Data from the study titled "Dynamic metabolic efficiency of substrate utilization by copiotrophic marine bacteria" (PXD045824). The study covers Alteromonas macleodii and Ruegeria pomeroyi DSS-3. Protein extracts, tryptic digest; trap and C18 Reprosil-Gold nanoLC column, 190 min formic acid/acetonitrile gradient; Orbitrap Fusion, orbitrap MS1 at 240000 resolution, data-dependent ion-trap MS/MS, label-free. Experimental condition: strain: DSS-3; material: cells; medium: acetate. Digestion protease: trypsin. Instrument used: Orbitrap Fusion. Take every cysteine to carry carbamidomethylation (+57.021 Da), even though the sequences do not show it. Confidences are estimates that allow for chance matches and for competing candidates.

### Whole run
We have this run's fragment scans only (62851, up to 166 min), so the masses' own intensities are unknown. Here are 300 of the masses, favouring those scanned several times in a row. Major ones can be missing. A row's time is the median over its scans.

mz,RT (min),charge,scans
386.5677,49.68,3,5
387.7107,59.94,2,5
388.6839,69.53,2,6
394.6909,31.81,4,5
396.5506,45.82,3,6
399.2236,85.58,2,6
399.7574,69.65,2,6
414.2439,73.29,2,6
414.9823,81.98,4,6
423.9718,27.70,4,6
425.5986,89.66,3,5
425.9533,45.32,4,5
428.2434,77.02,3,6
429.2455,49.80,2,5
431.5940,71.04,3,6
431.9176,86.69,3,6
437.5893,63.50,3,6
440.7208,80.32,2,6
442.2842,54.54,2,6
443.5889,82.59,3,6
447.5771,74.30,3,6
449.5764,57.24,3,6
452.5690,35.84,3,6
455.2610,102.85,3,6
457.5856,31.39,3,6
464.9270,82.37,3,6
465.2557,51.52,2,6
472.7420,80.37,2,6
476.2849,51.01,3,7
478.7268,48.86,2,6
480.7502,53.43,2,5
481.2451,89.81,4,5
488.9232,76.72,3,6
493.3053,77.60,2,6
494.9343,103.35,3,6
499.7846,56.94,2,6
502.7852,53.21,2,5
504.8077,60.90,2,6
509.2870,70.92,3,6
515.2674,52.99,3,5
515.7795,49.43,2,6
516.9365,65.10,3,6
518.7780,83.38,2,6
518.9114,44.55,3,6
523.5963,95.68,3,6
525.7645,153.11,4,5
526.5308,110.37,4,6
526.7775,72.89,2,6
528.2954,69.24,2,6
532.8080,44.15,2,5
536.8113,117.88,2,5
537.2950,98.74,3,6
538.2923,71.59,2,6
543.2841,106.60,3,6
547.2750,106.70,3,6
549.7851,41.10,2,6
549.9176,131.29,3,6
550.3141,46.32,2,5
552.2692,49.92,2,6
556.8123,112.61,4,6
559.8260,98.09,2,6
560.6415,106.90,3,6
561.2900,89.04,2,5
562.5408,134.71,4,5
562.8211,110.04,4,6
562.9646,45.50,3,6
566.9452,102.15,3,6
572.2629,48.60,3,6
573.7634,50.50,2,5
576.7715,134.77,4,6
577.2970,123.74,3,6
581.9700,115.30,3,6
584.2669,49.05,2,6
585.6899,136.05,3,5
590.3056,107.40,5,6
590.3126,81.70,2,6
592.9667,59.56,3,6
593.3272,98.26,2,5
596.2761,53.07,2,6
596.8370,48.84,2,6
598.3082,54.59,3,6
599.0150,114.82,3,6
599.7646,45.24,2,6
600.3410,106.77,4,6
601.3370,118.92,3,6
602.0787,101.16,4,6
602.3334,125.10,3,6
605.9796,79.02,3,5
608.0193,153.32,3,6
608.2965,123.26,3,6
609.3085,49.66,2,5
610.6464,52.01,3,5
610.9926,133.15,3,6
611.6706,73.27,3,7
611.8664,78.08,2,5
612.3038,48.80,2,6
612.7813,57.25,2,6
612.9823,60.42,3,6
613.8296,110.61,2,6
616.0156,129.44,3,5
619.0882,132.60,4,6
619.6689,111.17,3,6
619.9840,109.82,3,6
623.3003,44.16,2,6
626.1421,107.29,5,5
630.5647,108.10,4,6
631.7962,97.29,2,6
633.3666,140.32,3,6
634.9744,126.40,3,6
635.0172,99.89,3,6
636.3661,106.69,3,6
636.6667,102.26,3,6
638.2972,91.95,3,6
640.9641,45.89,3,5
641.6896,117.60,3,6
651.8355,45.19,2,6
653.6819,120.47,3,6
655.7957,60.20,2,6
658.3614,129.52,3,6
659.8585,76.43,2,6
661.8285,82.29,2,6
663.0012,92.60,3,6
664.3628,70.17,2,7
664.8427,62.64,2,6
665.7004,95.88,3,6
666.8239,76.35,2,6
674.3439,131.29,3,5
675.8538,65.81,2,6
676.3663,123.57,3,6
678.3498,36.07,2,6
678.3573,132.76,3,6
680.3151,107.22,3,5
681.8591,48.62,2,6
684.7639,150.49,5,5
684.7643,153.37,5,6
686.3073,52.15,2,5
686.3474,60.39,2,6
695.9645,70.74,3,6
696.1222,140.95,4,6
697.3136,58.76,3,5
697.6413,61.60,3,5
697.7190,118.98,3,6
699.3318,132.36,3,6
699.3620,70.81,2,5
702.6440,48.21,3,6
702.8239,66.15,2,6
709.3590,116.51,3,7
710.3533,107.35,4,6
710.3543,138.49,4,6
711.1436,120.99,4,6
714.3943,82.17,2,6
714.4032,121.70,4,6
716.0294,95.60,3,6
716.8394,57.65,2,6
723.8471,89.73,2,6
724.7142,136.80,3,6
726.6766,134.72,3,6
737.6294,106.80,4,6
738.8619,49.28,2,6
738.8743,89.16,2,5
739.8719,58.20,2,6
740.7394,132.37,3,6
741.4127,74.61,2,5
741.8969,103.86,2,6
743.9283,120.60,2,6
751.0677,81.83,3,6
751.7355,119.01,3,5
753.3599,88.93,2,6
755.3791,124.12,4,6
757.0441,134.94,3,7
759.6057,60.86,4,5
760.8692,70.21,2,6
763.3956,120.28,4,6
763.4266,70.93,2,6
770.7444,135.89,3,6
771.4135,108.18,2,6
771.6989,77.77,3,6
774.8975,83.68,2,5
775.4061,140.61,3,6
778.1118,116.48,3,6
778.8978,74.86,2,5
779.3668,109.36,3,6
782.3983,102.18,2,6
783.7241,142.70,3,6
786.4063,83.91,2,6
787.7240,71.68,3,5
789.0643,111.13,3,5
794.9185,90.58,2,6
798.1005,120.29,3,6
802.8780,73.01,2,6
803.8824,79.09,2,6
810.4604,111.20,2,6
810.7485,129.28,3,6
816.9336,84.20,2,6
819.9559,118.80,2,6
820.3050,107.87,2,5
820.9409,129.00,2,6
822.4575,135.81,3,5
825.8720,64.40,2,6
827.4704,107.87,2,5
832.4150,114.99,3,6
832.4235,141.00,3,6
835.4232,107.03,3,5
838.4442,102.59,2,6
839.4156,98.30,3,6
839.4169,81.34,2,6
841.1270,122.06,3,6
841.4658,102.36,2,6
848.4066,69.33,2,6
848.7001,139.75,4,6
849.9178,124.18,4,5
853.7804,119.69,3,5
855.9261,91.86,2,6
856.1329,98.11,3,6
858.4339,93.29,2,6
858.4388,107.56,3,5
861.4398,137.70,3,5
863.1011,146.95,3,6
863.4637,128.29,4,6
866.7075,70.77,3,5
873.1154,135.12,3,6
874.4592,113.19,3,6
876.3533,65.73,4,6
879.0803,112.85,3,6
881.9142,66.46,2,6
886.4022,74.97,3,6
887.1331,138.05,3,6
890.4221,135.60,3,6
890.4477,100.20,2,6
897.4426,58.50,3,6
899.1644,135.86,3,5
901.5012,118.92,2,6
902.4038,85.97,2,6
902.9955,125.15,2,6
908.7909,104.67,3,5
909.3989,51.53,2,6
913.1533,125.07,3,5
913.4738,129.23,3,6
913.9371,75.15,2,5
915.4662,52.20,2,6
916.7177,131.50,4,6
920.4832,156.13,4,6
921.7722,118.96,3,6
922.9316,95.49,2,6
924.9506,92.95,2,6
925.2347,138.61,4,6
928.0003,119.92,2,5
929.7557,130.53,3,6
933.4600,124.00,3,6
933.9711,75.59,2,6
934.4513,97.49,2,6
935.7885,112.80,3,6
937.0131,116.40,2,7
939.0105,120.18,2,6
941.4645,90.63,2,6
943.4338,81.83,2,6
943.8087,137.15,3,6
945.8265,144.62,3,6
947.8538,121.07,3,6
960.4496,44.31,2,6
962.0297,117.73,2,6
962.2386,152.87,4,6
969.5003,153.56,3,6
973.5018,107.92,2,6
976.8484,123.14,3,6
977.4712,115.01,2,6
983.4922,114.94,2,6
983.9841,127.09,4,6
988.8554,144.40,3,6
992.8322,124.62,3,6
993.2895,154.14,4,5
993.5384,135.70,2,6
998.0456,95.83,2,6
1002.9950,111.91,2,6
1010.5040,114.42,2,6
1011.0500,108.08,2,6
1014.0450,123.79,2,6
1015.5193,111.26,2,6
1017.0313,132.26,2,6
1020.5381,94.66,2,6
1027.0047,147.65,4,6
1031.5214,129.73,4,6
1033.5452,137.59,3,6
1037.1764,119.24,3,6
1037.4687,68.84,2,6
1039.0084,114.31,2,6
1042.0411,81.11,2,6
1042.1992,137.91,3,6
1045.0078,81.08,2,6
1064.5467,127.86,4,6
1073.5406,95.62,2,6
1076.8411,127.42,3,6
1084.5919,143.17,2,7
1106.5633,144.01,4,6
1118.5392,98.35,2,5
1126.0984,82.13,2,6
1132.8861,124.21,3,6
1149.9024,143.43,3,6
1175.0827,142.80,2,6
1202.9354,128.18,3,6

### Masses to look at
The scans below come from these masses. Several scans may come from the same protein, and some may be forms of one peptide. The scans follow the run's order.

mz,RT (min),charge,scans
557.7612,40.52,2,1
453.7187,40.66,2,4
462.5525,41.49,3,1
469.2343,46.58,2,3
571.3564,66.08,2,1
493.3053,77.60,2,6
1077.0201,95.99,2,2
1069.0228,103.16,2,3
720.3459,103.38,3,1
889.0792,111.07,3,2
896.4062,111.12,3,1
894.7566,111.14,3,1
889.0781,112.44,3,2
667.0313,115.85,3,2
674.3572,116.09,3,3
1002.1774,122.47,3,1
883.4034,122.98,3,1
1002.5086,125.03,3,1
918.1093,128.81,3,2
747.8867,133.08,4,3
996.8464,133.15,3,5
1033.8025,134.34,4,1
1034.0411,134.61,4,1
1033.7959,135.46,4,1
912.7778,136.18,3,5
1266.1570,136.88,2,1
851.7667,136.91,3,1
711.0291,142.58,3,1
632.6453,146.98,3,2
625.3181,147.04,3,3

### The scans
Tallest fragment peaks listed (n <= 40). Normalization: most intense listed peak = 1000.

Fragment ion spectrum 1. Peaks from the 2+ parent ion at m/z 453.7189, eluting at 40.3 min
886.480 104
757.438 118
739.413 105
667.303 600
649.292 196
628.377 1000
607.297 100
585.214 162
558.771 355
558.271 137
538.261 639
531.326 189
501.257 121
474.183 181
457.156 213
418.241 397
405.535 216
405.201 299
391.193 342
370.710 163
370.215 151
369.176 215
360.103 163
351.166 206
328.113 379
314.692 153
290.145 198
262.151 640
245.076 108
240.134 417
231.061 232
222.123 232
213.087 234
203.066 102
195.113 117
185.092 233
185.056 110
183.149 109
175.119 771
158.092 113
Annotation: 175.119 [y1 +R] | 262.151 [y2 +S] | 391.193 [y3 +E] | 538.261 [y4 +F] | 667.303 [y5 +E] | 240.134 [b2 +[-17.0265]-QK] | 369.176 [b3 +E] | 158.092 [y1-NH3] | 649.292 [y5-H2O] | 222.123 [b2-H2O] | 351.166 [b3-H2O]
Leading candidate: [-17.0265]-QKEFESR [99%]
From: Transcription termination/antitermination protein NusA (nusA, Q5LWL2)

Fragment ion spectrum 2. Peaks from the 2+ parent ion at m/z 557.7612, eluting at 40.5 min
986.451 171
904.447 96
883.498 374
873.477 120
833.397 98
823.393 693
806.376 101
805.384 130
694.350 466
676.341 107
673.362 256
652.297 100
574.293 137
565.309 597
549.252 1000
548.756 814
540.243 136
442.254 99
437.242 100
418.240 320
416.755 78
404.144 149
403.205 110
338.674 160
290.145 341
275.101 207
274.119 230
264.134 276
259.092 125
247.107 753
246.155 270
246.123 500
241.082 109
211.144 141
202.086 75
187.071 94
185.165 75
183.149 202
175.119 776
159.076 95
Annotation: 175.119 [y1 +R] | 290.145 [y2 +D] | 418.240 [y3 +K] | 565.309 [y4 +F] | 694.350 [y5 +E] | 823.393 [y6 +E] | 986.451 [y7 +Y] | 676.341 [y5-H2O] | 338.674 [y5-H2O(2+)] | 805.384 [y6-H2O] | 274.119 [b2-H2O] | 275.101 [b2-NH3] | 404.144 [b3-NH3] | 264.134 [a2] | 548.756 [prec-H2O(2+)] | 549.252 [prec-NH3(2+)] | 241.082 [int(EE-H2O)] | 259.092 [int(EE)]
Leading candidate: QYEEFKDR [99%]
From: Transcription termination/antitermination protein NusA (nusA, Q5LWL2)

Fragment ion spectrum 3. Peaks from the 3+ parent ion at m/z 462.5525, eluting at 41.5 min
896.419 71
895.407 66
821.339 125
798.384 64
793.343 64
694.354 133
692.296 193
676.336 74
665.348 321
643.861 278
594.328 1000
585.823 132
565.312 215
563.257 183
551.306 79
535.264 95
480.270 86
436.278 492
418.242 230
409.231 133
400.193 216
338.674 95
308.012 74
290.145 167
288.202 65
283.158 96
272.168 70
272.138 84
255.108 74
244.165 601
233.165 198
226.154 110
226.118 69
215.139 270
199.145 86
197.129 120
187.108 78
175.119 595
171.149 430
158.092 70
Compared with scan 2, this peptide measures about 271.13 Da heavier. Recurring here: that scan's y1, y2, y3, y4 and y5.
Annotation: 175.119 [y1 +R] | 290.145 [y2 +D] | 418.242 [y3 +K] | 565.312 [y4 +F] | 283.158 [y4(2+)] | 694.354 [y5 +E] | 272.138 [b2 +DR] | 400.193 [b3 +Q] | 563.257 [b4 +Y] | 692.296 [b5 +E] | 821.339 [b6 +E] | 158.092 [y1-NH3] | 676.336 [y5-H2O] | 338.674 [y5-H2O(2+)] | 255.108 [b2-NH3] | 535.264 [a4] | 793.343 [a6]
Leading candidate: DRQYEEFKDR [99%]
From: Transcription termination/antitermination protein NusA (nusA, Q5LWL2)

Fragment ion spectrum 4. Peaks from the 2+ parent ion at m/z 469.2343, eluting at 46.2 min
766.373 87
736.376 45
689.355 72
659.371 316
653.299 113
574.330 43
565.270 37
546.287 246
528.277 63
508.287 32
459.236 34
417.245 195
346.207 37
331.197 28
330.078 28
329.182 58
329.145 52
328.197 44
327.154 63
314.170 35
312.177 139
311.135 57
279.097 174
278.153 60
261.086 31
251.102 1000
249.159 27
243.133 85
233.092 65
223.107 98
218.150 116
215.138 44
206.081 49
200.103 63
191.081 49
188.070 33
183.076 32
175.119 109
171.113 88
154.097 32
Annotation: 218.150 [y2 +AK] | 346.207 [y3 +Q] | 417.245 [y4 +A] | 546.287 [y5 +E] | 659.371 [y6 +L] | 279.097 [b2 +DY] | 328.197 [y3-H2O] | 329.182 [y3-NH3] | 528.277 [y5-H2O] | 261.086 [b2-H2O] | 251.102 [a2] | 200.103 [int(AQ)] | 215.138 [int(LE-CO)] | 243.133 [int(LE)] | 311.135 [int(EAQ-H2O)] | 314.170 [int(LEA)] | 329.145 [int(EAQ)]
Leading candidate: DYLEAQAK [99%]
From: Transcription termination/antitermination protein NusA (nusA, Q5LWL2)

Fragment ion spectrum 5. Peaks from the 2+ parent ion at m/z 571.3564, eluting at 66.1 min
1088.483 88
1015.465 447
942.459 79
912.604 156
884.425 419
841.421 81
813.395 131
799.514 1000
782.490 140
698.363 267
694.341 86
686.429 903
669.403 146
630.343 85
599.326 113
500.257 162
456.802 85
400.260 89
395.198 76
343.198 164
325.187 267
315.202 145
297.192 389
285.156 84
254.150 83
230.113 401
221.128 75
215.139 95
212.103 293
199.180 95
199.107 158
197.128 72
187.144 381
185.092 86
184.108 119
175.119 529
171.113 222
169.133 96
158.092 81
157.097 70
Annotation: 175.119 [y1 +R] | 686.429 [y6] | 799.514 [y7 +I] | 400.260 [y7(2+)] | 912.604 [y8 +I] | 456.802 [y8(2+)] | 230.113 [b3 +AGT] | 343.198 [b4 +I] | 158.092 [y1-NH3] | 669.403 [y6-NH3] | 782.490 [y7-NH3] | 212.103 [b3-H2O] | 325.187 [b4-H2O] | 315.202 [a4] | 171.113 [int(GL)] | 187.144 [int(TI-CO)] | 197.128 [int(TI-H2O)] | 215.139 [int(TI)] | 285.156 [int(ING)]
Leading candidate: AGTIINGLVKR [90%]
From: Transcription termination/antitermination protein NusA (nusA, Q5LWL2)

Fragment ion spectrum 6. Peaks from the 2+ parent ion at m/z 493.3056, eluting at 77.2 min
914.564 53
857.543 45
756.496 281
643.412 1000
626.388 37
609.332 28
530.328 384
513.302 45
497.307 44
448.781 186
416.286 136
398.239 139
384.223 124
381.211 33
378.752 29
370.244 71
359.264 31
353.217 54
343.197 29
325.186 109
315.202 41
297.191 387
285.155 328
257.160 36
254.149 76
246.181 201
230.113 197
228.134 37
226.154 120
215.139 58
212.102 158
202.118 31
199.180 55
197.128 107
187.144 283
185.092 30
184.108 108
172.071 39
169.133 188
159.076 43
Compared with scan 5, this peptide measures about 156.10 Da lighter. The peaks in common include scan 5's b3 and b4. Shifted by that mass, divided by the ion's charge: scan 5's y6 to 530.328 (y5 here), y7 to 643.412 (y6 here), y8 to 756.496 (y7 here), y8(2+) to 378.752 (y7(2+) here).
Annotation: 246.181 [y2 +VK] | 359.264 [y3 +L] | 416.286 [y4 +G] | 530.328 [y5 +N] | 643.412 [y6 +I] | 756.496 [y7 +I] | 378.752 [y7(2+)] | 857.543 [y8 +T] | 914.564 [y9 +G] | 230.113 [b3 +AGT] | 343.197 [b4 +I] | 513.302 [y5-NH3] | 626.388 [y6-NH3] | 448.781 [y9-H2O(2+)] | 212.102 [b3-H2O] | 325.186 [b4-H2O] | 609.332 [b7-H2O] | 202.118 [a3] | 315.202 [a4] | 159.076 [int(GT)] | 172.071 [int(NG)] | 187.144 [int(TI-CO)] | 197.128 [int(TI-H2O)] | 215.139 [int(TI)] | 228.134 [int(IN)] | 285.155 [int(ING)] | 384.223 [int(NGLV)] | 398.239 [int(IING)]
Leading candidate: AGTIINGLVK [99%]
From: Transcription termination/antitermination protein NusA (nusA, Q5LWL2)

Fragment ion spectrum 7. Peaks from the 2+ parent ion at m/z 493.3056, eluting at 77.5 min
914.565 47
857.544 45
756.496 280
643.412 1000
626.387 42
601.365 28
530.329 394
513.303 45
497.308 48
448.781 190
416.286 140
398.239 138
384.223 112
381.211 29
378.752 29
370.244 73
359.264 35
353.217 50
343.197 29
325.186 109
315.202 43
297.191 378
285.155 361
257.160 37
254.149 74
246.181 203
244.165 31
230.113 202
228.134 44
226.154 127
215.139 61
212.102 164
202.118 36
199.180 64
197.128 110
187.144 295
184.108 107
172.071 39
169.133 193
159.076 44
Same precursor as scan 6 and at about the same time. Shared peaks include scan 6's y3, y4, y5, y6, y7, y7(2+), y8 and y9.
Annotation: 246.181 [y2 +VK] | 359.264 [y3 +L] | 416.286 [y4 +G] | 530.329 [y5 +N] | 643.412 [y6 +I] | 756.496 [y7 +I] | 378.752 [y7(2+)] | 857.544 [y8 +T] | 914.565 [y9 +G] | 230.113 [b3 +AGT] | 343.197 [b4 +I] | 513.303 [y5-NH3] | 626.387 [y6-NH3] | 448.781 [y9-H2O(2+)] | 212.102 [b3-H2O] | 325.186 [b4-H2O] | 202.118 [a3] | 315.202 [a4] | 159.076 [int(GT)] | 172.071 [int(NG)] | 187.144 [int(TI-CO)] | 197.128 [int(TI-H2O)] | 215.139 [int(TI)] | 228.134 [int(IN)] | 285.155 [int(ING)] | 384.223 [int(NGLV)] | 398.239 [int(IING)]
Leading candidate: AGTIINGLVK [99%]
From: Transcription termination/antitermination protein NusA (nusA, Q5LWL2)

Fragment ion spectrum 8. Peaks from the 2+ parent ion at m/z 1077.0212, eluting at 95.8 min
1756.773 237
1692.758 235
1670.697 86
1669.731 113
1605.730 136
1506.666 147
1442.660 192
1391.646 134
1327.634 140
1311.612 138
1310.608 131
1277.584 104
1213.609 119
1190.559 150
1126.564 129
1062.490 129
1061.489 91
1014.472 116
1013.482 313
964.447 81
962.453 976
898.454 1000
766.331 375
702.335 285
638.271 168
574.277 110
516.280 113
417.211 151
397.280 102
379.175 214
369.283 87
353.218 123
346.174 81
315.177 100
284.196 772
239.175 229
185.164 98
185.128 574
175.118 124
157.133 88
Annotation: 175.118 [y1 +R] | 379.175 [y3 +GM[+15.9949]] | 638.271 [y5 +CV] | 766.331 [y7 +GA] | 962.453 [y9 +PV] | 1190.559 [y11 +ID] | 1277.584 [y12 +S] | 1391.646 [y13 +N] | 1506.666 [y14 +D] | 1669.731 [y15 +Y] | 1756.773 [y16 +S] | 185.128 [b2 +IA] | 284.196 [b3 +V] | 397.280 [b4 +I] | 315.177 [y3-CH4SO] | 574.277 [y5-CH4SO] | 702.335 [y7-CH4SO] | 898.454 [y9-CH4SO] | 1013.482 [y10-CH4SO] | 1126.564 [y11-CH4SO] | 1327.634 [y13-CH4SO] | 1442.660 [y14-CH4SO] | 1605.730 [y15-CH4SO] | 1692.758 [y16-CH4SO] | 157.133 [a2] | 369.283 [a4]
Leading candidate: IAVISYDNSIDPVGACVGM[+15.9949]R [99%]
From: Transcription termination/antitermination protein NusA (nusA, Q5LWL2)

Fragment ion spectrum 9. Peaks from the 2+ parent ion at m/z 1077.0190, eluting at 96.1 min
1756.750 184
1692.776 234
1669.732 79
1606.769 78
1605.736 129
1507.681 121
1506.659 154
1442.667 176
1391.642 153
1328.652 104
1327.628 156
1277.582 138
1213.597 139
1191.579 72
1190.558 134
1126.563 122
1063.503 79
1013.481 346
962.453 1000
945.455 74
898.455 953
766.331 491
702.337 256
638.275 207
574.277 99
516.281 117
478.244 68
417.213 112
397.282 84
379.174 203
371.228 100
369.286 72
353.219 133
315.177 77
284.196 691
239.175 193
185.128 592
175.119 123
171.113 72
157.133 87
The same precursor as scan 8 and at about the same time. The peaks in common include scan 8's y7, y9, y11, y12, y13, y14, y15 and y16.
Annotation: 175.119 [y1 +R] | 379.174 [y3 +GM[+15.9949]] | 478.244 [y4 +V] | 638.275 [y5 +C] | 766.331 [y7 +GA] | 962.453 [y9 +PV] | 1190.558 [y11 +ID] | 1277.582 [y12 +S] | 1391.642 [y13 +N] | 1506.659 [y14 +D] | 1669.732 [y15 +Y] | 1756.750 [y16 +S] | 185.128 [b2 +IA] | 284.196 [b3 +V] | 397.282 [b4 +I] | 1191.579 [b11] | 315.177 [y3-CH4SO] | 574.277 [y5-CH4SO] | 702.337 [y7-CH4SO] | 898.455 [y9-CH4SO] | 1013.481 [y10-CH4SO] | 1126.563 [y11-CH4SO] | 1213.597 [y12-CH4SO] | 1442.667 [y14-CH4SO] | 1605.736 [y15-CH4SO] | 945.455 [b9-H2O] | 157.133 [a2] | 369.286 [a4] | 171.113 [int(AV)] | 371.228 [int(AVIS)]
Leading candidate: IAVISYDNSIDPVGACVGM[+15.9949]R [99%]
From: Transcription termination/antitermination protein NusA (nusA, Q5LWL2)

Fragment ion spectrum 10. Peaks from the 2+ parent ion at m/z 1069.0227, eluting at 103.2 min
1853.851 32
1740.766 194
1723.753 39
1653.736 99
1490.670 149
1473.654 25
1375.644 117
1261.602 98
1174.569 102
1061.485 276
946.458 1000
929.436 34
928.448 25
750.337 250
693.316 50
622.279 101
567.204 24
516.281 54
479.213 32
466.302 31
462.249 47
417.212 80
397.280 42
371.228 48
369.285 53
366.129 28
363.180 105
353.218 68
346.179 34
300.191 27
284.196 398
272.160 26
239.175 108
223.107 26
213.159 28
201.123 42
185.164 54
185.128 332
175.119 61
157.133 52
Relative to scan 9, the neutral mass is about 15.99 Da lighter. Shared peaks include scan 9's b2, b3, b4 and y1. Moved by the same mass: scan 9's y3 to 363.180, y4 to 462.249, y5 to 622.279, y7 to 750.337, y9 to 946.458.
Annotation: 175.119 [y1 +R] | 363.180 [y3 +GM] | 462.249 [y4 +V] | 622.279 [y5 +C] | 693.316 [y6 +A] | 750.337 [y7 +G] | 946.458 [y9 +PV] | 1061.485 [y10 +D] | 1174.569 [y11 +I] | 1261.602 [y12 +S] | 1375.644 [y13 +N] | 1490.670 [y14 +D] | 1653.736 [y15 +Y] | 1740.766 [y16 +S] | 1853.851 [y17 +I] | 185.128 [b2 +IA] | 284.196 [b3 +V] | 397.280 [b4 +I] | 929.436 [y9-NH3] | 1473.654 [y14-NH3] | 1723.753 [y16-NH3] | 466.302 [b5-H2O] | 157.133 [a2] | 369.285 [a4] | 185.164 [int(VI-CO)] | 201.123 [int(IS)] | 213.159 [int(VI)] | 300.191 [int(VIS)] | 366.129 [int(SYD)] | 371.228 [int(AVIS)] | 479.213 [int(ISYD)]
Leading candidate: IAVISYDNSIDPVGACVGMR [99%]
From: Transcription termination/antitermination protein NusA (nusA, Q5LWL2)

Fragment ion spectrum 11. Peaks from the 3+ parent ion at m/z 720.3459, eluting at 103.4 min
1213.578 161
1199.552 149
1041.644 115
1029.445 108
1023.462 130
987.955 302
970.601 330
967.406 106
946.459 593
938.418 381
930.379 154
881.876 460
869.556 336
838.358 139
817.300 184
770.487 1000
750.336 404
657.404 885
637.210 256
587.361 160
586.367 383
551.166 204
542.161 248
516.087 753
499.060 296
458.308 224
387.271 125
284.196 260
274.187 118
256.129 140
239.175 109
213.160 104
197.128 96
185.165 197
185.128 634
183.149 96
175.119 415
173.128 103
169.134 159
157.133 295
Annotation: 175.119 [y1 +R] | 750.336 [y7] | 946.459 [y9 +PV] | 838.358 [y15(2+)] | 881.876 [y16(2+) +S] | 938.418 [y17(2+) +I] | 987.955 [y18(2+) +V] | 1023.462 [y19(2+) +A] | 185.128 [b2 +IA] | 284.196 [b3 +V] | 1213.578 [b11] | 157.133 [a2]
Leading candidate: IAVISYDNSIDPVGACVGMR and a sodium ion in place of a proton (+21.982 Da), position not fixed by the fragments [40%]
From: Transcription termination/antitermination protein NusA (nusA, Q5LWL2), if the peptide is right

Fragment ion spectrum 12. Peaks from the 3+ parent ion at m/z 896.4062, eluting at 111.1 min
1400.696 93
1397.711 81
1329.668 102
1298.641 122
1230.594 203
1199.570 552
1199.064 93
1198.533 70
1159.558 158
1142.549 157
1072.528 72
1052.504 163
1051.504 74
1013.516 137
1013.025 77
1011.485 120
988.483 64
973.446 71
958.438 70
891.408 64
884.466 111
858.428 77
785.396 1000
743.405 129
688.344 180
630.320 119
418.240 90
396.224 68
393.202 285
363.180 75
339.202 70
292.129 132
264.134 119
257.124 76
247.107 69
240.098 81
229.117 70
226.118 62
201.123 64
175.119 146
Annotation: 175.119 [y1 +R] | 363.180 [y3 +MG] | 688.344 [y6 +PVE] | 785.396 [y7 +P] | 393.202 [y7(2+)] | 884.466 [y8 +V] | 1013.516 [y9 +E] | 1142.549 [y10 +E] | 1011.485 [y18(2+)] | 292.129 [b2 +QY] | 264.134 [a2] | 201.123 [int(VE-CO)] | 226.118 [int(PQ)] | 229.117 [int(VE)] | 339.202 [int(PQI)] | 396.224 [int(PQIG)]
Leading candidate: QYMENPQIGDTFVEEVPPVEMGR + a sodium ion in place of a proton (+21.982 Da) (site open) [40%]
From: Transcription termination/antitermination protein NusA (nusA, Q5LWL2), if the peptide is right

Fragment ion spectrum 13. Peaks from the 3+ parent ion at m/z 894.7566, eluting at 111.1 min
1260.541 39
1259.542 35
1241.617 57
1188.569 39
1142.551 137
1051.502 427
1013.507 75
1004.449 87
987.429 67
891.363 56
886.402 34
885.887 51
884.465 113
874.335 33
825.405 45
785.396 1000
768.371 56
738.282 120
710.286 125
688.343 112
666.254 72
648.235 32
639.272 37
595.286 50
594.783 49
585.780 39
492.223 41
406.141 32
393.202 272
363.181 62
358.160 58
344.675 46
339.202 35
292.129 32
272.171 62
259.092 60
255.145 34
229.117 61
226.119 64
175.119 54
Annotation: 175.119 [y1 +R] | 363.181 [y3 +MG] | 492.223 [y4 +E] | 688.343 [y6 +PV] | 344.675 [y6(2+)] | 785.396 [y7 +P] | 393.202 [y7(2+)] | 884.465 [y8 +V] | 1013.507 [y9 +E] | 1142.551 [y10 +E] | 1241.617 [y11 +V] | 292.129 [b2 +QY] | 768.371 [y7-NH3] | 226.119 [int(PQ)] | 229.117 [int(VE)] | 259.092 [int(EE)] | 339.202 [int(PQI)] | 358.160 [int(VEE)]
Leading candidate: QYM[+15.9949]ENPQIGDTFVEEVPPVEMGR selected as M+1 [55%] / QYMENP[+15.9949]QIGDTFVEEVPPVEMGR selected as M+1 [25%]
From: Transcription termination/antitermination protein NusA (nusA, Q5LWL2)

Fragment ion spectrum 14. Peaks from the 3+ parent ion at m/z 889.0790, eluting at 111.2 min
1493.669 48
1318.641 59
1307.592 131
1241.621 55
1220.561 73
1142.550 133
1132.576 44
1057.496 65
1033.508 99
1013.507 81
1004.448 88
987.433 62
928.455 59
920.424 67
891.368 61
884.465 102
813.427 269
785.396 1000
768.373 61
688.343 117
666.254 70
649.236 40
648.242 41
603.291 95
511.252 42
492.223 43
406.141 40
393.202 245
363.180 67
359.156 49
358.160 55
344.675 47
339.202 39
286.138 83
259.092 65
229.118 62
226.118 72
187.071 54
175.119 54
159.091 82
Annotation: 175.119 [y1 +R] | 363.180 [y3 +MG] | 492.223 [y4 +E] | 688.343 [y6 +PV] | 344.675 [y6(2+)] | 785.396 [y7 +P] | 393.202 [y7(2+)] | 884.465 [y8 +V] | 1013.507 [y9 +E] | 1142.550 [y10 +E] | 1241.621 [y11 +V] | 666.254 [b5] | 891.368 [b7 +PQ] | 1004.448 [b8 +I] | 768.373 [y7-NH3] | 406.141 [b3-NH3] | 648.242 [b5-H2O] | 226.118 [int(PQ)] | 229.118 [int(VE)] | 259.092 [int(EE)] | 339.202 [int(PQI)] | 358.160 [int(VEE)] | 511.252 [int(PQIGD)]
Leading candidate: QYMENPQIGDTFVEEVPPVEMGR [99%]
From: Transcription termination/antitermination protein NusA (nusA, Q5LWL2)
Looks chimeric with: DAVWSYEDPLPAMER, 2+, precursor 889.90. Ions: 187.071 [b2] | 286.138 [b3] | 603.291 [y5] | 813.427 [y7] | 928.455 [y8] | 1057.496 [y9] | 1220.561 [y10] | 1307.592 [y11] | 1493.669 [y12]

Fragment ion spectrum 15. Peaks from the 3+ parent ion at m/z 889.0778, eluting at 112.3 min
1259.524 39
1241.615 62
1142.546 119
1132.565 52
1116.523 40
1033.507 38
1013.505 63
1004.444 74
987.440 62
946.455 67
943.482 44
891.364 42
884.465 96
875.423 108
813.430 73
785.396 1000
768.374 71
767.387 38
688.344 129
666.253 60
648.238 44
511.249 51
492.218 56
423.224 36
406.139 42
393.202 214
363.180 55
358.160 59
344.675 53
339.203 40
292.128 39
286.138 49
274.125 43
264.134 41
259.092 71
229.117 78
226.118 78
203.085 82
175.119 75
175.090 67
Same precursor as scan 14. Shared peaks include scan 14's y6, y6(2+), y7, y7(2+), y8, y9, y10 and y11.
Annotation: 175.119 [y1 +R] | 363.180 [y3 +MG] | 492.218 [y4 +E] | 688.344 [y6 +PV] | 344.675 [y6(2+)] | 785.396 [y7 +P] | 393.202 [y7(2+)] | 884.465 [y8 +V] | 1013.505 [y9 +E] | 1142.546 [y10 +E] | 1241.615 [y11 +V] | 292.128 [b2 +QY] | 666.253 [b5 +MEN] | 891.364 [b7 +PQ] | 1004.444 [b8 +I] | 767.387 [y7-H2O] | 768.374 [y7-NH3] | 406.139 [b3-NH3] | 648.238 [b5-H2O] | 1259.524 [b11-H2O] | 264.134 [a2] | 226.118 [int(PQ)] | 229.117 [int(VE)] | 259.092 [int(EE)] | 286.138 [int(IGD)] | 339.203 [int(PQI)] | 358.160 [int(VEE)] | 423.224 [int(EVPP)] | 511.249 [int(PQIGD)]
Leading candidate: QYMENPQIGDTFVEEVPPVEMGR [99%]
From: Transcription termination/antitermination protein NusA (nusA, Q5LWL2)

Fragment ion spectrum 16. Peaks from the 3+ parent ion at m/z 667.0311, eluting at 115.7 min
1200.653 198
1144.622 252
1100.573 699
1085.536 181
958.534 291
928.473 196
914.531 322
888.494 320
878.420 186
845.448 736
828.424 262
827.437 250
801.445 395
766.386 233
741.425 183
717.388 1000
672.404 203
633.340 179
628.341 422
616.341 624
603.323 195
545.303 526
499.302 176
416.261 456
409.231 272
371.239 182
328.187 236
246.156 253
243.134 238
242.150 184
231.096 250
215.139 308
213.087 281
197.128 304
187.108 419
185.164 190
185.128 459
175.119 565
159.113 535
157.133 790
Annotation: 175.119 [y1 +R] | 246.156 [y2 +A] | 416.261 [y4 +AV] | 545.303 [y5 +E] | 616.341 [y6 +A] | 717.388 [y7 +T] | 845.448 [y8 +Q] | 958.534 [y9 +L] | 1200.653 [y11 +EL] | 185.128 [b2 +AI] | 928.473 [b9] | 827.437 [y8-H2O] | 828.424 [y8-NH3] | 157.133 [a2] | 197.128 [int(IT-H2O)] | 215.139 [int(IT)] | 242.150 [int(QL)] | 243.134 [int(LE)]
Leading candidate: AITSANQLELLQTAEAVAR [99%]
From: Transcription termination/antitermination protein NusA (nusA, Q5LWL2)

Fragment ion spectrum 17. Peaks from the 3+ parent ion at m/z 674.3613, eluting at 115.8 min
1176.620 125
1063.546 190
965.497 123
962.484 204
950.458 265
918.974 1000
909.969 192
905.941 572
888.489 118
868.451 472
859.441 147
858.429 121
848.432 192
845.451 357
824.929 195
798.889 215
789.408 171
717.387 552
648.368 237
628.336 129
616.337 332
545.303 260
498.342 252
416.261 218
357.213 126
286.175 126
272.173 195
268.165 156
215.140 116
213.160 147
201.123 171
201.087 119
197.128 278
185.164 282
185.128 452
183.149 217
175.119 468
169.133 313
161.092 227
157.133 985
Against scan 16, this peptide measures about 21.99 Da heavier. Shared peaks include that scan's b2, y1, y4, y5, y6, y7 and y8. Moved by the same mass: that scan's b9 to 950.458.
Annotation: 175.119 [y1 +R] | 416.261 [y4 +AVA] | 545.303 [y5 +E] | 616.337 [y6 +A] | 717.387 [y7 +T] | 845.451 [y8 +Q] | 789.408 [y14(2+)] | 824.929 [y15(2+) +A] | 868.451 [y16(2+) +S] | 918.974 [y17(2+) +T] | 185.128 [b2 +AI] | 286.175 [b3 +T] | 950.458 [b9] | 1063.546 [b10 +L] | 1176.620 [b11 +L] | 859.441 [y16-H2O(2+)] | 909.969 [y17-H2O(2+)] | 268.165 [b3-H2O] | 157.133 [a2] | 197.128 [int(IT-H2O)] | 201.087 [int(AE)] | 215.140 [int(IT)]
Leading candidate: AITSANQLELLQTAEAVAR plus a sodium ion in place of a proton (+21.982 Da), site not determined [90%]
From: Transcription termination/antitermination protein NusA (nusA, Q5LWL2)

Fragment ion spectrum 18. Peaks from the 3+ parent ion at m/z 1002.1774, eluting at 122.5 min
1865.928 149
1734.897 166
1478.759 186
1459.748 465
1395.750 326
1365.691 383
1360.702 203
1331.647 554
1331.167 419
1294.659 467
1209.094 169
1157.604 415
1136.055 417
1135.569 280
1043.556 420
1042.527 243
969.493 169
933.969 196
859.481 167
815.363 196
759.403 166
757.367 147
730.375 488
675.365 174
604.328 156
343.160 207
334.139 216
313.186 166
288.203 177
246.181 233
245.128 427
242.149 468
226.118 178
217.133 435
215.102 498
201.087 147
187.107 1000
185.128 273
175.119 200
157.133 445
Annotation: 246.181 [y2 +VK] | 604.328 [y5 +KDD] | 675.365 [y6 +A] | 859.481 [y8 +AL] | 1459.748 [y13] | 730.375 [y13(2+)] | 185.128 [b2 +AL] | 242.149 [b3 +G] | 313.186 [b4 +A] | 757.367 [b8] | 1331.647 [b13] | 1395.750 [y13-CH4SO] | 157.133 [a2] | 334.139 [int(FEG)]
Leading candidate: ALGAEDSLIQFEGLTPQM[+15.9949]VEALAKDDVK [90%]
From: Transcription termination/antitermination protein NusA (nusA, Q5LWL2)
Looks chimeric with: DVQPFFGEFAMGGAAIAHNGNITNANALR, 3+, precursor 1001.82. Ions: 175.119 [y1] | 215.102 [b2] | 288.203 [y2] | 343.160 [b3] | 759.403 [y7] | 1043.556 [y10] | 1157.604 [y11] | 1294.659 [y12] | 1365.691 [y13] | 1734.897 [y18] | 1865.928 [y19]

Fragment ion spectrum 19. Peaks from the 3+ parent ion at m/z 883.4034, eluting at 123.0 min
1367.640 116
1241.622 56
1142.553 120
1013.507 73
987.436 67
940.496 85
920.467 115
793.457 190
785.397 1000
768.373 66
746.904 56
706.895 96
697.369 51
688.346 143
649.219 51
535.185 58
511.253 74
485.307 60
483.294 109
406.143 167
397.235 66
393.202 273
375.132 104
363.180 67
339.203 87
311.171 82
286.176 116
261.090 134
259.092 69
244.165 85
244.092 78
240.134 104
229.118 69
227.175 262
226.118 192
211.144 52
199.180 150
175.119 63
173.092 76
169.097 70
Compared with scan 15, this peptide measures about 17.02 Da lighter. Recurring here: scan 15's y1, y3, y6, y7, y7(2+), y9, y10 and y11.
Annotation: 175.119 [y1 +R] | 363.180 [y3 +MG] | 688.346 [y6 +PVE] | 785.397 [y7 +P] | 393.202 [y7(2+)] | 1013.507 [y9 +EV] | 1142.553 [y10 +E] | 1241.622 [y11 +V] | 406.143 [b3 +[-17.0265]-QYM] | 535.185 [b4 +E] | 768.373 [y7-NH3] | 226.118 [int(PQ)] | 229.118 [int(VE)] | 244.092 [int(EN)] | 259.092 [int(EE)] | 261.090 [int(ME)] | 339.203 [int(PQI)] | 375.132 [int(MEN)] | 511.253 [int(PQIGD)]
Leading candidate: [-17.0265]-QYMENPQIGDTFVEEVPPVEMGR [99%]
From: Transcription termination/antitermination protein NusA (nusA, Q5LWL2)

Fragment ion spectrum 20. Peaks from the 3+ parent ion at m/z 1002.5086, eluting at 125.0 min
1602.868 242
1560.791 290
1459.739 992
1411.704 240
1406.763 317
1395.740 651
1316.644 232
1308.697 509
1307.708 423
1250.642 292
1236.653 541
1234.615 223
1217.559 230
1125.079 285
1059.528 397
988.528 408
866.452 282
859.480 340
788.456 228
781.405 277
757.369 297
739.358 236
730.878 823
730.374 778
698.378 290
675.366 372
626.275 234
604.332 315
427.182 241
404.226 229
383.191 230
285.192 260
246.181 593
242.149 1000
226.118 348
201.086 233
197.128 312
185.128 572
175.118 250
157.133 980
Annotation: 246.181 [y2 +VK] | 604.332 [y5 +KDD] | 675.366 [y6 +A] | 788.456 [y7 +L] | 859.480 [y8 +A] | 988.528 [y9 +E] | 1234.615 [y11 +M[+15.9949]V] | 1459.739 [y13 +PQ] | 730.374 [y13(2+)] | 1560.791 [y14 +T] | 1125.079 [y20(2+)] | 185.128 [b2 +AL] | 242.149 [b3 +G] | 757.369 [b8] | 1395.740 [y13-CH4SO] | 698.378 [y13-CH4SO(2+)] | 1059.528 [y19-H2O(2+)] | 626.275 [b7-H2O] | 739.358 [b8-H2O] | 157.133 [a2] | 201.086 [int(AE)] | 226.118 [int(PQ)] | 730.878 [y13(2+) isotope]
Leading candidate: ALGAEDSLIEFEGLTPQM[+15.9949]VEALAKDDVK [90%]
From: Transcription termination/antitermination protein NusA (nusA, Q5LWL2) (or a close relative)

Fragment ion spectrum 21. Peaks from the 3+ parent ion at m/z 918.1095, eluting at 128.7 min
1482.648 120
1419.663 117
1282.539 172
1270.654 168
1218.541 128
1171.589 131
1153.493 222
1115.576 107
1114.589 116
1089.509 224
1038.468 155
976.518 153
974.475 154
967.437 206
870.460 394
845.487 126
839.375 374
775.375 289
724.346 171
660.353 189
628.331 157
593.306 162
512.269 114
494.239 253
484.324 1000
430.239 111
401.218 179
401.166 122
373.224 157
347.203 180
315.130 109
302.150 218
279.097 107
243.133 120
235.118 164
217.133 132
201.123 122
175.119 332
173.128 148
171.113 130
Annotation: 175.119 [y1 +R] | 347.203 [y3 +TA] | 494.239 [y4 +M[+15.9949]] | 593.306 [y5 +V] | 724.346 [y6 +M] | 839.375 [y7 +D] | 967.437 [y8 +Q] | 1038.468 [y9 +A] | 1153.493 [y10 +D] | 1282.539 [y11 +E] | 1482.648 [y13 +SL] | 628.331 [b6] | 870.460 [b8 +LE] | 1114.589 [b10 +PF] | 1171.589 [b11 +G] | 1270.654 [b12 +V] | 430.239 [y4-CH4SO] | 660.353 [y6-CH4SO] | 775.375 [y7-CH4SO] | 974.475 [y9-CH4SO] | 1218.541 [y11-CH4SO] | 171.113 [int(GI)] | 173.128 [int(SL-CO)] | 201.123 [int(SL)] | 243.133 [int(LE)] | 302.150 [int(PFG)] | 315.130 [int(DAQ)] | 401.166 [int(DDGI)] | 401.218 [int(PFGV)]
Leading candidate: VKDDGILEPFGVSLEDAQDMVM[+15.9949]TAR [99%]
From: Transcription termination/antitermination protein NusA (nusA, Q5LWL2)

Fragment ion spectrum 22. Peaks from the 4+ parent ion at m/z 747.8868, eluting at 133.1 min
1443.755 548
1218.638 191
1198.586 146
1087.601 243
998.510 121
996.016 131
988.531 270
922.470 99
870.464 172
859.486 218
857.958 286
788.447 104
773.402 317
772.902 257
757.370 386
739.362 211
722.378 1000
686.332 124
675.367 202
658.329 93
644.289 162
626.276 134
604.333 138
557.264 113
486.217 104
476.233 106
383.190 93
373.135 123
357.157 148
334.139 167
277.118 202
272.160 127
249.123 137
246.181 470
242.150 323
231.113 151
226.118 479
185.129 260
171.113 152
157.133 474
Compared with scan 18, the neutral mass is about 15.99 Da lighter. Shared peaks include that scan's b2, b3, b8, y2, y5, y6 and y8. Shifted by that mass, divided by the ion's charge: scan 18's y13 to 1443.755, y13(2+) to 722.378.
Annotation: 246.181 [y2 +VK] | 476.233 [y4 +DD] | 604.333 [y5 +K] | 675.367 [y6 +A] | 788.447 [y7 +L] | 859.486 [y8 +A] | 988.531 [y9 +E] | 1087.601 [y10 +V] | 1218.638 [y11 +M] | 1443.755 [y13 +PQ] | 722.378 [y13(2+)] | 772.902 [y14(2+) +T] | 857.958 [y16(2+) +GL] | 922.470 [y17(2+) +E] | 996.016 [y18(2+) +F] | 185.129 [b2 +AL] | 242.150 [b3 +G] | 557.264 [b6 +AED] | 644.289 [b7 +S] | 757.370 [b8 +L] | 870.464 [b9 +I] | 998.510 [b10 +Q] | 626.276 [b7-H2O] | 739.362 [b8-H2O] | 157.133 [a2] | 171.113 [int(LG)] | 226.118 [int(PQ)] | 249.123 [int(FE-CO)] | 272.160 [int(GLT)] | 277.118 [int(FE)] | 334.139 [int(FEG)] | 357.157 [int(PQM)] | 373.135 [int(GAED)] | 773.402 [y14(2+) isotope]
Leading candidate: ALGAEDSLIQFEGLTPQMVEALAKDDVK [99%]
From: Transcription termination/antitermination protein NusA (nusA, Q5LWL2)

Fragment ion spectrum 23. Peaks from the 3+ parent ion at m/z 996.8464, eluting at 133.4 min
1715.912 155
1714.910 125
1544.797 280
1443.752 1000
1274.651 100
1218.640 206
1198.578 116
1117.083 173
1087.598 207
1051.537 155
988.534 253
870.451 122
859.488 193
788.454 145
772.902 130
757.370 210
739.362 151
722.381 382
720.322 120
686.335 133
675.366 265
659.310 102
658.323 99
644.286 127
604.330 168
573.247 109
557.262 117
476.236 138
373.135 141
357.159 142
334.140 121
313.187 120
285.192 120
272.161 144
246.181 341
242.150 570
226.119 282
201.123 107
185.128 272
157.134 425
Same neutral mass as scan 22, at another charge and at about the same time. Shared peaks include scan 22's y7, y8, y9, y10, y11, y13, y13(2+) and y14(2+).
Annotation: 246.181 [y2 +VK] | 476.236 [y4 +DD] | 604.330 [y5 +K] | 675.366 [y6 +A] | 788.454 [y7 +L] | 859.488 [y8 +A] | 988.534 [y9 +E] | 1087.598 [y10 +V] | 1218.640 [y11 +M] | 1443.752 [y13 +PQ] | 722.381 [y13(2+)] | 1544.797 [y14 +T] | 772.902 [y14(2+)] | 1714.910 [y16 +GL] | 185.128 [b2 +AL] | 242.150 [b3 +G] | 313.187 [b4 +A] | 557.262 [b6 +ED] | 644.286 [b7 +S] | 757.370 [b8 +L] | 870.451 [b9 +I] | 1051.537 [y19-NH3(2+)] | 739.362 [b8-H2O] | 157.134 [a2] | 285.192 [a4] | 201.123 [int(SL)] | 226.119 [int(PQ)] | 272.161 [int(GLT)] | 334.140 [int(FEG)] | 357.159 [int(PQM)] | 373.135 [int(GAED)] | 1715.912 [y16 isotope]
Leading candidate: ALGAEDSLIQFEGLTPQMVEALAKDDVK [99%]
From: Transcription termination/antitermination protein NusA (nusA, Q5LWL2)

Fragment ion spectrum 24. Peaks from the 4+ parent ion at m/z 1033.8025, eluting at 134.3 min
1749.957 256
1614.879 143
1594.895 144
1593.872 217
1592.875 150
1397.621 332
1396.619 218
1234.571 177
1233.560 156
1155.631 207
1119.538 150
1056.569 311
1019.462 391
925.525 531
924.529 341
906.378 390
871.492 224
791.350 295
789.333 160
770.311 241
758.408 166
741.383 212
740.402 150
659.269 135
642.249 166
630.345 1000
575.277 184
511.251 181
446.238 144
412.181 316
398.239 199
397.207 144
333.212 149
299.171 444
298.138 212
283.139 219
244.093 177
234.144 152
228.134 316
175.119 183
Annotation: 234.144 [y2 +SK] | 333.212 [y3 +V] | 630.345 [y6 +PAE] | 758.408 [y7 +Q] | 871.492 [y8 +L] | 1056.569 [y10 +NA] | 1155.631 [y11 +V] | 228.134 [b2 +VQ] | 299.171 [b3 +A] | 398.239 [b4 +V] | 740.402 [b7 +VNE] | 1749.957 [b16] | 741.383 [y7-NH3] | 244.093 [int(NE)] | 298.138 [int(PAE)] | 397.207 [int(PAEV)] | 642.249 [int(PWNED)] | 770.311 [int(PWNEDQ)]
Leading candidate: VQAVVNELQGEKIDIIPWNEDQPTFLVNALQPAEVSK [90%]
From: Transcription termination/antitermination protein NusA (nusA, Q5LWL2)
Looks chimeric with: ATLEMALMGDGVPANEVYDVLDTDEGVDR, 3+, precursor 1032.48. Ions: 175.119 [y1] | 446.238 [y4] | 575.277 [y5] | 791.350 [y7] | 906.378 [y8] | 1019.462 [y9] | 1233.560 [y11] | 1396.619 [y12]

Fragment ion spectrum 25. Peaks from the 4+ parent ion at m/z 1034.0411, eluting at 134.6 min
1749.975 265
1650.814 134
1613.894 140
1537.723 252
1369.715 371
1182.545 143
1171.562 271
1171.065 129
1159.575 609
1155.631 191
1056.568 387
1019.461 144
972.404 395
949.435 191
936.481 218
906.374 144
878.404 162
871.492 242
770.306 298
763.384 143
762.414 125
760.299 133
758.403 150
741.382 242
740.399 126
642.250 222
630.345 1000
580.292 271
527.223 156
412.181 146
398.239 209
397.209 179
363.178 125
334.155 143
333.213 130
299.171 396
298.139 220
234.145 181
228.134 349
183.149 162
Annotation: 234.145 [y2 +SK] | 333.213 [y3 +V] | 630.345 [y6 +PAE] | 758.403 [y7 +Q] | 871.492 [y8 +L] | 1056.568 [y10 +NA] | 1155.631 [y11 +V] | 1613.894 [y15] | 228.134 [b2 +VQ] | 299.171 [b3 +A] | 398.239 [b4 +V] | 740.399 [b7 +VNE] | 1749.975 [b16] | 741.382 [y7-NH3] | 298.139 [int(PAE)] | 397.209 [int(PAEV)]
Leading candidate: VQAVVNELQGEKIDIIPWN[+0.9840]EDQPTFLVNALQPAEVSK [45%] / VQAVVNELQGEKIDIIPWNEDQPTFLVNALQPAEVSK selected as M+1 [25%] / VQAVVNELQGEKIDIIPWNEDQ[+0.9840]PTFLVNALQPAEVSK [10%]
From: Transcription termination/antitermination protein NusA (nusA, Q5LWL2)

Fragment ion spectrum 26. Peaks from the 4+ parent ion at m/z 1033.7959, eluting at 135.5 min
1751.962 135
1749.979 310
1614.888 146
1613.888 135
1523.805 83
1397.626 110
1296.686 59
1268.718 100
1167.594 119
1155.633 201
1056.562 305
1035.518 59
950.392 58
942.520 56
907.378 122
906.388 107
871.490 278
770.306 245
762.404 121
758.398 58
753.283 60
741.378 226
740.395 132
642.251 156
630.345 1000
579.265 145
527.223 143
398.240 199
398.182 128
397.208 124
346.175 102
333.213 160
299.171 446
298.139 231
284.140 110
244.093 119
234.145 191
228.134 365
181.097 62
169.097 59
Same precursor as scan 24. The peaks in common include that scan's b16, y2, y3, y6, y7, y8, y10 and y11.
Annotation: 234.145 [y2 +SK] | 333.213 [y3 +V] | 630.345 [y6 +PAE] | 758.398 [y7 +Q] | 871.490 [y8 +L] | 942.520 [y9 +A] | 1056.562 [y10 +N] | 1155.633 [y11 +V] | 1268.718 [y12 +L] | 1613.888 [y15 +PTF] | 228.134 [b2 +VQ] | 299.171 [b3 +A] | 398.240 [b4 +V] | 740.395 [b7 +VNE] | 1167.594 [b11] | 1523.805 [b14 +KID] | 762.404 [b14(2+)] | 1749.979 [b16 +II] | 741.378 [y7-NH3] | 169.097 [int(PA)] | 244.093 [int(NE)] | 284.140 [int(PW)] | 298.139 [int(PAE)] | 346.175 [int(PTF)] | 397.208 [int(PAEV)] | 398.182 [int(PWN)] | 527.223 [int(PWNE)] | 642.251 [int(PWNED)] | 770.306 [int(PWNEDQ)] | 1614.888 [y15 isotope]
Leading candidate: VQAVVNELQGEKIDIIPWNEDQPTFLVNALQPAEVSK [90%]
From: Transcription termination/antitermination protein NusA (nusA, Q5LWL2)

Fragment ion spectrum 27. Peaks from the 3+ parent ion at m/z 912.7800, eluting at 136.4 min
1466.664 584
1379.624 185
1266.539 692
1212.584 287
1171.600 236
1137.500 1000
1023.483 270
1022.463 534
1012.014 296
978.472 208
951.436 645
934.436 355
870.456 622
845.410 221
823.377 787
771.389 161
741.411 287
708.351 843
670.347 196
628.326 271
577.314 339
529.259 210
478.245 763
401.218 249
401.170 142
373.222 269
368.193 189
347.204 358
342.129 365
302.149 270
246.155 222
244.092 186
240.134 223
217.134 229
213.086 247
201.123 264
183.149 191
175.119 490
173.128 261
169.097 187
Compared with scan 21, the neutral mass is about 15.99 Da lighter. Shared peaks include scan 21's b6, b8, b11, y1 and y3. Shifted by that mass: scan 21's y4 to 478.245, y5 to 577.314, y6 to 708.351, y7 to 823.377, y8 to 951.436.
Annotation: 175.119 [y1 +R] | 246.155 [y2 +A] | 347.204 [y3 +T] | 478.245 [y4 +M] | 577.314 [y5 +V] | 708.351 [y6 +M] | 823.377 [y7 +D] | 951.436 [y8 +Q] | 1137.500 [y10 +DA] | 1266.539 [y11 +E] | 1379.624 [y12 +L] | 1466.664 [y13 +S] | 628.326 [b6] | 741.411 [b7 +L] | 870.456 [b8 +E] | 1171.600 [b11 +PFG] | 670.347 [b13-H2O(2+)] | 173.128 [int(SL-CO)] | 201.123 [int(SL)] | 244.092 [int(QD)] | 302.149 [int(PFG)] | 401.218 [int(PFGV)]
Leading candidate: VKDDGILEPFGVSLEDAQDMVMTAR [99%]
From: Transcription termination/antitermination protein NusA (nusA, Q5LWL2)

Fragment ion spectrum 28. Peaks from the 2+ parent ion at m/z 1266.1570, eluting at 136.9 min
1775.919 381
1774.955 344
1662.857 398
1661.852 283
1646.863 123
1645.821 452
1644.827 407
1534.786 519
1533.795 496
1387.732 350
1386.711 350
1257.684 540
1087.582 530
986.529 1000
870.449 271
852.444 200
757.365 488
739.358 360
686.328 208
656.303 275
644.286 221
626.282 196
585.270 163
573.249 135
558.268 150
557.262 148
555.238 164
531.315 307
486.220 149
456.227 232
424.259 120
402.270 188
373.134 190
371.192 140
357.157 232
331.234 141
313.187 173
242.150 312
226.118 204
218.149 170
Against scan 23, this peptide measures about 457.22 Da lighter. Recurring here: scan 23's b3, b4, b6, b7, b8 and b9. Shifted by that mass: scan 23's y6 to 218.149 (y2 here), y7 to 331.234 (y3 here), y8 to 402.270 (y4 here), y9 to 531.315 (y5 here), y13 to 986.529 (y9 here).
Annotation: 218.149 [y2 +AK] | 331.234 [y3 +L] | 402.270 [y4 +A] | 531.315 [y5 +E] | 986.529 [y9] | 1087.582 [y10 +T] | 1257.684 [y12 +GL] | 1386.711 [y13 +E] | 1533.795 [y14 +F] | 1661.852 [y15 +Q] | 1774.955 [y16 +I] | 242.150 [b3 +ALG] | 313.187 [b4 +A] | 557.262 [b6 +ED] | 644.286 [b7 +S] | 757.365 [b8 +L] | 870.449 [b9 +I] | 1644.827 [y15-NH3] | 626.282 [b7-H2O] | 739.358 [b8-H2O] | 852.444 [b9-H2O] | 226.118 [int(PQ)] | 357.157 [int(PQM)] | 371.192 [int(LGAE)] | 373.134 [int(GAED)] | 456.227 [int(PQMV)] | 585.270 [int(PQMVE)] | 656.303 [int(PQMVEA)] | 1534.786 [y14 isotope] | 1645.821 [y15-NH3 isotope] | 1662.857 [y15 isotope]
Leading candidate: ALGAEDSLIQFEGLTPQMVEALAK [99%]
From: Transcription termination/antitermination protein NusA (nusA, Q5LWL2)

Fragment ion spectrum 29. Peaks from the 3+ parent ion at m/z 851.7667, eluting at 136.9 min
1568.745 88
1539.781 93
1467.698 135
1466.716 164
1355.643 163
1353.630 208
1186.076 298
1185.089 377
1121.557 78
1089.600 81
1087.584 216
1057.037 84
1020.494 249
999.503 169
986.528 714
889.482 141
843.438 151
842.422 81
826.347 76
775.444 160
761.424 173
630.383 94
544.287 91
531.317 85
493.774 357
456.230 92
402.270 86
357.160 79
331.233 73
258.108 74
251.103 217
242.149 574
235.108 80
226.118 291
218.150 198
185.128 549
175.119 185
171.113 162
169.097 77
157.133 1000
Against scan 28, the neutral mass is about 21.98 Da heavier. Shared peaks include that scan's b3, y2, y3, y4, y5, y9 and y10.
Annotation: 218.150 [y2 +AK] | 331.233 [y3 +L] | 402.270 [y4 +A] | 531.317 [y5 +E] | 630.383 [y6 +V] | 761.424 [y7 +M] | 889.482 [y8 +Q] | 986.528 [y9 +P] | 493.774 [y9(2+)] | 1087.584 [y10 +T] | 544.287 [y10(2+)] | 842.422 [y15(2+)] | 1185.089 [y22(2+)] | 185.128 [b2 +AL] | 242.149 [b3 +G] | 1353.630 [b13] | 1466.716 [b14 +L] | 157.133 [a2] | 171.113 [int(LG)] | 226.118 [int(PQ)] | 258.108 [int(GAE)] | 357.160 [int(PQM)] | 456.230 [int(PQMV)]
Leading candidate: ALGAEDSLIQFEGLTPQMVEALAK with a sodium ion in place of a proton (+21.982 Da) (unlocalised) [90%]
From: Transcription termination/antitermination protein NusA (nusA, Q5LWL2)

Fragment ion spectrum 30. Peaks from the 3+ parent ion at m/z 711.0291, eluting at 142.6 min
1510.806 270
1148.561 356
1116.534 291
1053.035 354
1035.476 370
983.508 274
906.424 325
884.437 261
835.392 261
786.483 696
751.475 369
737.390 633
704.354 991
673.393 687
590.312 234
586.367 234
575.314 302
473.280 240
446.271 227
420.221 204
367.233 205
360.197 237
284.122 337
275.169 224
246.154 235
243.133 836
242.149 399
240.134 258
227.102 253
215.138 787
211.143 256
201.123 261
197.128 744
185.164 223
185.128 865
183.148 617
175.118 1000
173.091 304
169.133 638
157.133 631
Annotation: 175.118 [y1 +R] | 246.154 [y2 +A] | 446.271 [y4 +SL] | 575.314 [y5 +E] | 704.354 [y6 +E] | 835.392 [y7 +M] | 906.424 [y8 +A] | 1035.476 [y9 +E] | 1148.561 [y10 +I] | 884.437 [b8] | 983.508 [b9 +V] | 240.134 [b2-H2O] | 367.233 [int(PGLV)]
Leading candidate: EKMIDPGLVIEAMEESLAR [99%]
From: Transcription termination/antitermination protein NusA (nusA, Q5LWL2)

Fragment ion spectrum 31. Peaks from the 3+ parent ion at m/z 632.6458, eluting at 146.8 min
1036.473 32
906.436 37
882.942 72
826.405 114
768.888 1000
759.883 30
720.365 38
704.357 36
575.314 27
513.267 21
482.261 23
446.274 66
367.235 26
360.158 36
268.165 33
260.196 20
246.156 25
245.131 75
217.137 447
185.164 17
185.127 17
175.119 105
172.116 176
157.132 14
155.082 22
Compared with scan 30, the neutral mass is about 235.15 Da lighter. The peaks in common include scan 30's y1, y2, y4, y5, y6 and y8.
Annotation: 175.119 [y1 +R] | 246.156 [y2 +A] | 446.274 [y4 +SL] | 575.314 [y5 +E] | 704.357 [y6 +E] | 906.436 [y8 +AM] | 720.365 [y13(2+)] | 768.888 [y14(2+) +P] | 826.405 [y15(2+) +D] | 882.942 [y16(2+) +I] | 245.131 [b2 +MI] | 360.158 [b3 +D] | 759.883 [y14-H2O(2+)] | 217.137 [a2] | 155.082 [int(PG)] | 157.132 [int(LA-CO)] | 185.127 [int(LA)] | 268.165 [int(PGL)] | 367.235 [int(PGLV)]
Leading candidate: MIDPGLVIEAMEESLAR and a sodium ion in place of a proton (+21.982 Da), position not fixed by the fragments [90%]
From: Transcription termination/antitermination protein NusA (nusA, Q5LWL2)

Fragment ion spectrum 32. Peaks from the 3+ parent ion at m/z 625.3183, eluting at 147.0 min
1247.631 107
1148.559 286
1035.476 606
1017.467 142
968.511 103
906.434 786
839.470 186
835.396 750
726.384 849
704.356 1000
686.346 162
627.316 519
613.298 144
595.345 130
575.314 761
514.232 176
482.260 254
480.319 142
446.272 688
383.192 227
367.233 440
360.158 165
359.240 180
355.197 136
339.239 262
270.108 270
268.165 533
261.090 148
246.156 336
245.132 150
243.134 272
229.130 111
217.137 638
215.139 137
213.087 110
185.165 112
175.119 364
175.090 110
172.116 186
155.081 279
Relative to scan 31, the neutral mass is about 21.98 Da lighter. Recurring here: that scan's b2, b3, y1, y2, y4, y5, y6 and y8.
Annotation: 175.119 [y1 +R] | 246.156 [y2 +A] | 359.240 [y3 +L] | 446.272 [y4 +S] | 575.314 [y5 +E] | 704.356 [y6 +E] | 835.396 [y7 +M] | 906.434 [y8 +A] | 1035.476 [y9 +E] | 1148.559 [y10 +I] | 1247.631 [y11 +V] | 245.132 [b2 +MI] | 360.158 [b3 +D] | 514.232 [b5 +PG] | 627.316 [b6 +L] | 726.384 [b7 +V] | 839.470 [b8 +I] | 968.511 [b9 +E] | 229.130 [y2-NH3] | 686.346 [y6-H2O] | 1017.467 [y9-H2O] | 217.137 [a2] | 155.081 [int(PG)] | 213.087 [int(DP)] | 215.139 [int(IE-CO)] | 243.134 [int(IE)] | 261.090 [int(ME)] | 268.165 [int(PGL)] | 270.108 [int(DPG)] | 367.233 [int(PGLV)] | 383.192 [int(IDPG)] | 480.319 [int(PGLVI)]
Leading candidate: MIDPGLVIEAMEESLAR [99%]
From: Transcription termination/antitermination protein NusA (nusA, Q5LWL2)

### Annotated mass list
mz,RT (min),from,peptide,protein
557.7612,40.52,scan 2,QYEEFKDR,nusA
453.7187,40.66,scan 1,[-17.0265]-QKEFESR,nusA
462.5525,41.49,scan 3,DRQYEEFKDR,nusA
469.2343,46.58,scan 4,DYLEAQAK,nusA
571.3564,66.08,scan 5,AGTIINGLVKR,nusA
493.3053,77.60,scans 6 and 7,AGTIINGLVK,nusA
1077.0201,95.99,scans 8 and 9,IAVISYDNSIDPVGACVGM[+15.9949]R,nusA
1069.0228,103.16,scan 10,IAVISYDNSIDPVGACVGMR,nusA
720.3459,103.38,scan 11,IAVISYDNSIDPVGACVGMR with a sodium ion in place of a proton (+21.982 Da) (unlocalised) (only a guess),"nusA, if the peptide is right"
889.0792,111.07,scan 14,QYMENPQIGDTFVEEVPPVEMGR,nusA
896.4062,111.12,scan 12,QYMENPQIGDTFVEEVPPVEMGR + a sodium ion in place of a proton (+21.982 Da) (site open) (only a guess),"nusA, if the peptide is right"
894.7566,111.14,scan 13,QYM[+15.9949]ENPQIGDTFVEEVPPVEMGR selected as M+1 (site uncertain),nusA
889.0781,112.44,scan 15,QYMENPQIGDTFVEEVPPVEMGR,nusA
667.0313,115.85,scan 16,AITSANQLELLQTAEAVAR,nusA
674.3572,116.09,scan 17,AITSANQLELLQTAEAVAR with a sodium ion in place of a proton (+21.982 Da) (unlocalised),nusA
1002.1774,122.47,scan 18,ALGAEDSLIQFEGLTPQM[+15.9949]VEALAKDDVK,nusA
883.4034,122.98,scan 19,[-17.0265]-QYMENPQIGDTFVEEVPPVEMGR,nusA
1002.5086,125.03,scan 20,ALGAEDSLIEFEGLTPQM[+15.9949]VEALAKDDVK,nusA (or a close relative)
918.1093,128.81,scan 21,VKDDGILEPFGVSLEDAQDMVM[+15.9949]TAR,nusA
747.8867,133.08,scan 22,ALGAEDSLIQFEGLTPQMVEALAKDDVK,nusA
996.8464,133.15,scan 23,ALGAEDSLIQFEGLTPQMVEALAKDDVK,nusA
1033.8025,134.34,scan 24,VQAVVNELQGEKIDIIPWNEDQPTFLVNALQPAEVSK,nusA
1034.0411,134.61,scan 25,VQAVVNELQGEKIDIIPWN[+0.9840]EDQPTFLVNALQPAEVSK (modification uncertain),nusA
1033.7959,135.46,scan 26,VQAVVNELQGEKIDIIPWNEDQPTFLVNALQPAEVSK,nusA
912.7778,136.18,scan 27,VKDDGILEPFGVSLEDAQDMVMTAR,nusA
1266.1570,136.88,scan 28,ALGAEDSLIQFEGLTPQMVEALAK,nusA
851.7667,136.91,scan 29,"ALGAEDSLIQFEGLTPQMVEALAK plus a sodium ion in place of a proton (+21.982 Da), site not determined",nusA
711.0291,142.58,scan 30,EKMIDPGLVIEAMEESLAR,nusA
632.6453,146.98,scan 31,MIDPGLVIEAMEESLAR with a sodium ion in place of a proton (+21.982 Da); the site is not settled,nusA
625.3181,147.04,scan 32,MIDPGLVIEAMEESLAR,nusA

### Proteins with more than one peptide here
- Scans 1, 2, 3, 4, 5, 6, 7, 8, 9, 10, 13, 14, 15, 16, 17, 18, 19, 20, 21, 22, 23, 24, 25, 26, 27, 28, 29, 30, 31 and 32: 16 peptides of Transcription termination/antitermination protein NusA (nusA, Q5LWL2). These scans cover residues 2-39, 90-112, 132-152, 243-262, 266-302, 356-362, 419-426, 434-461 and 486-510 of its 541 residues. 1 of the peptides could also come from a close relative. Scans 11 and 12 may belong here too.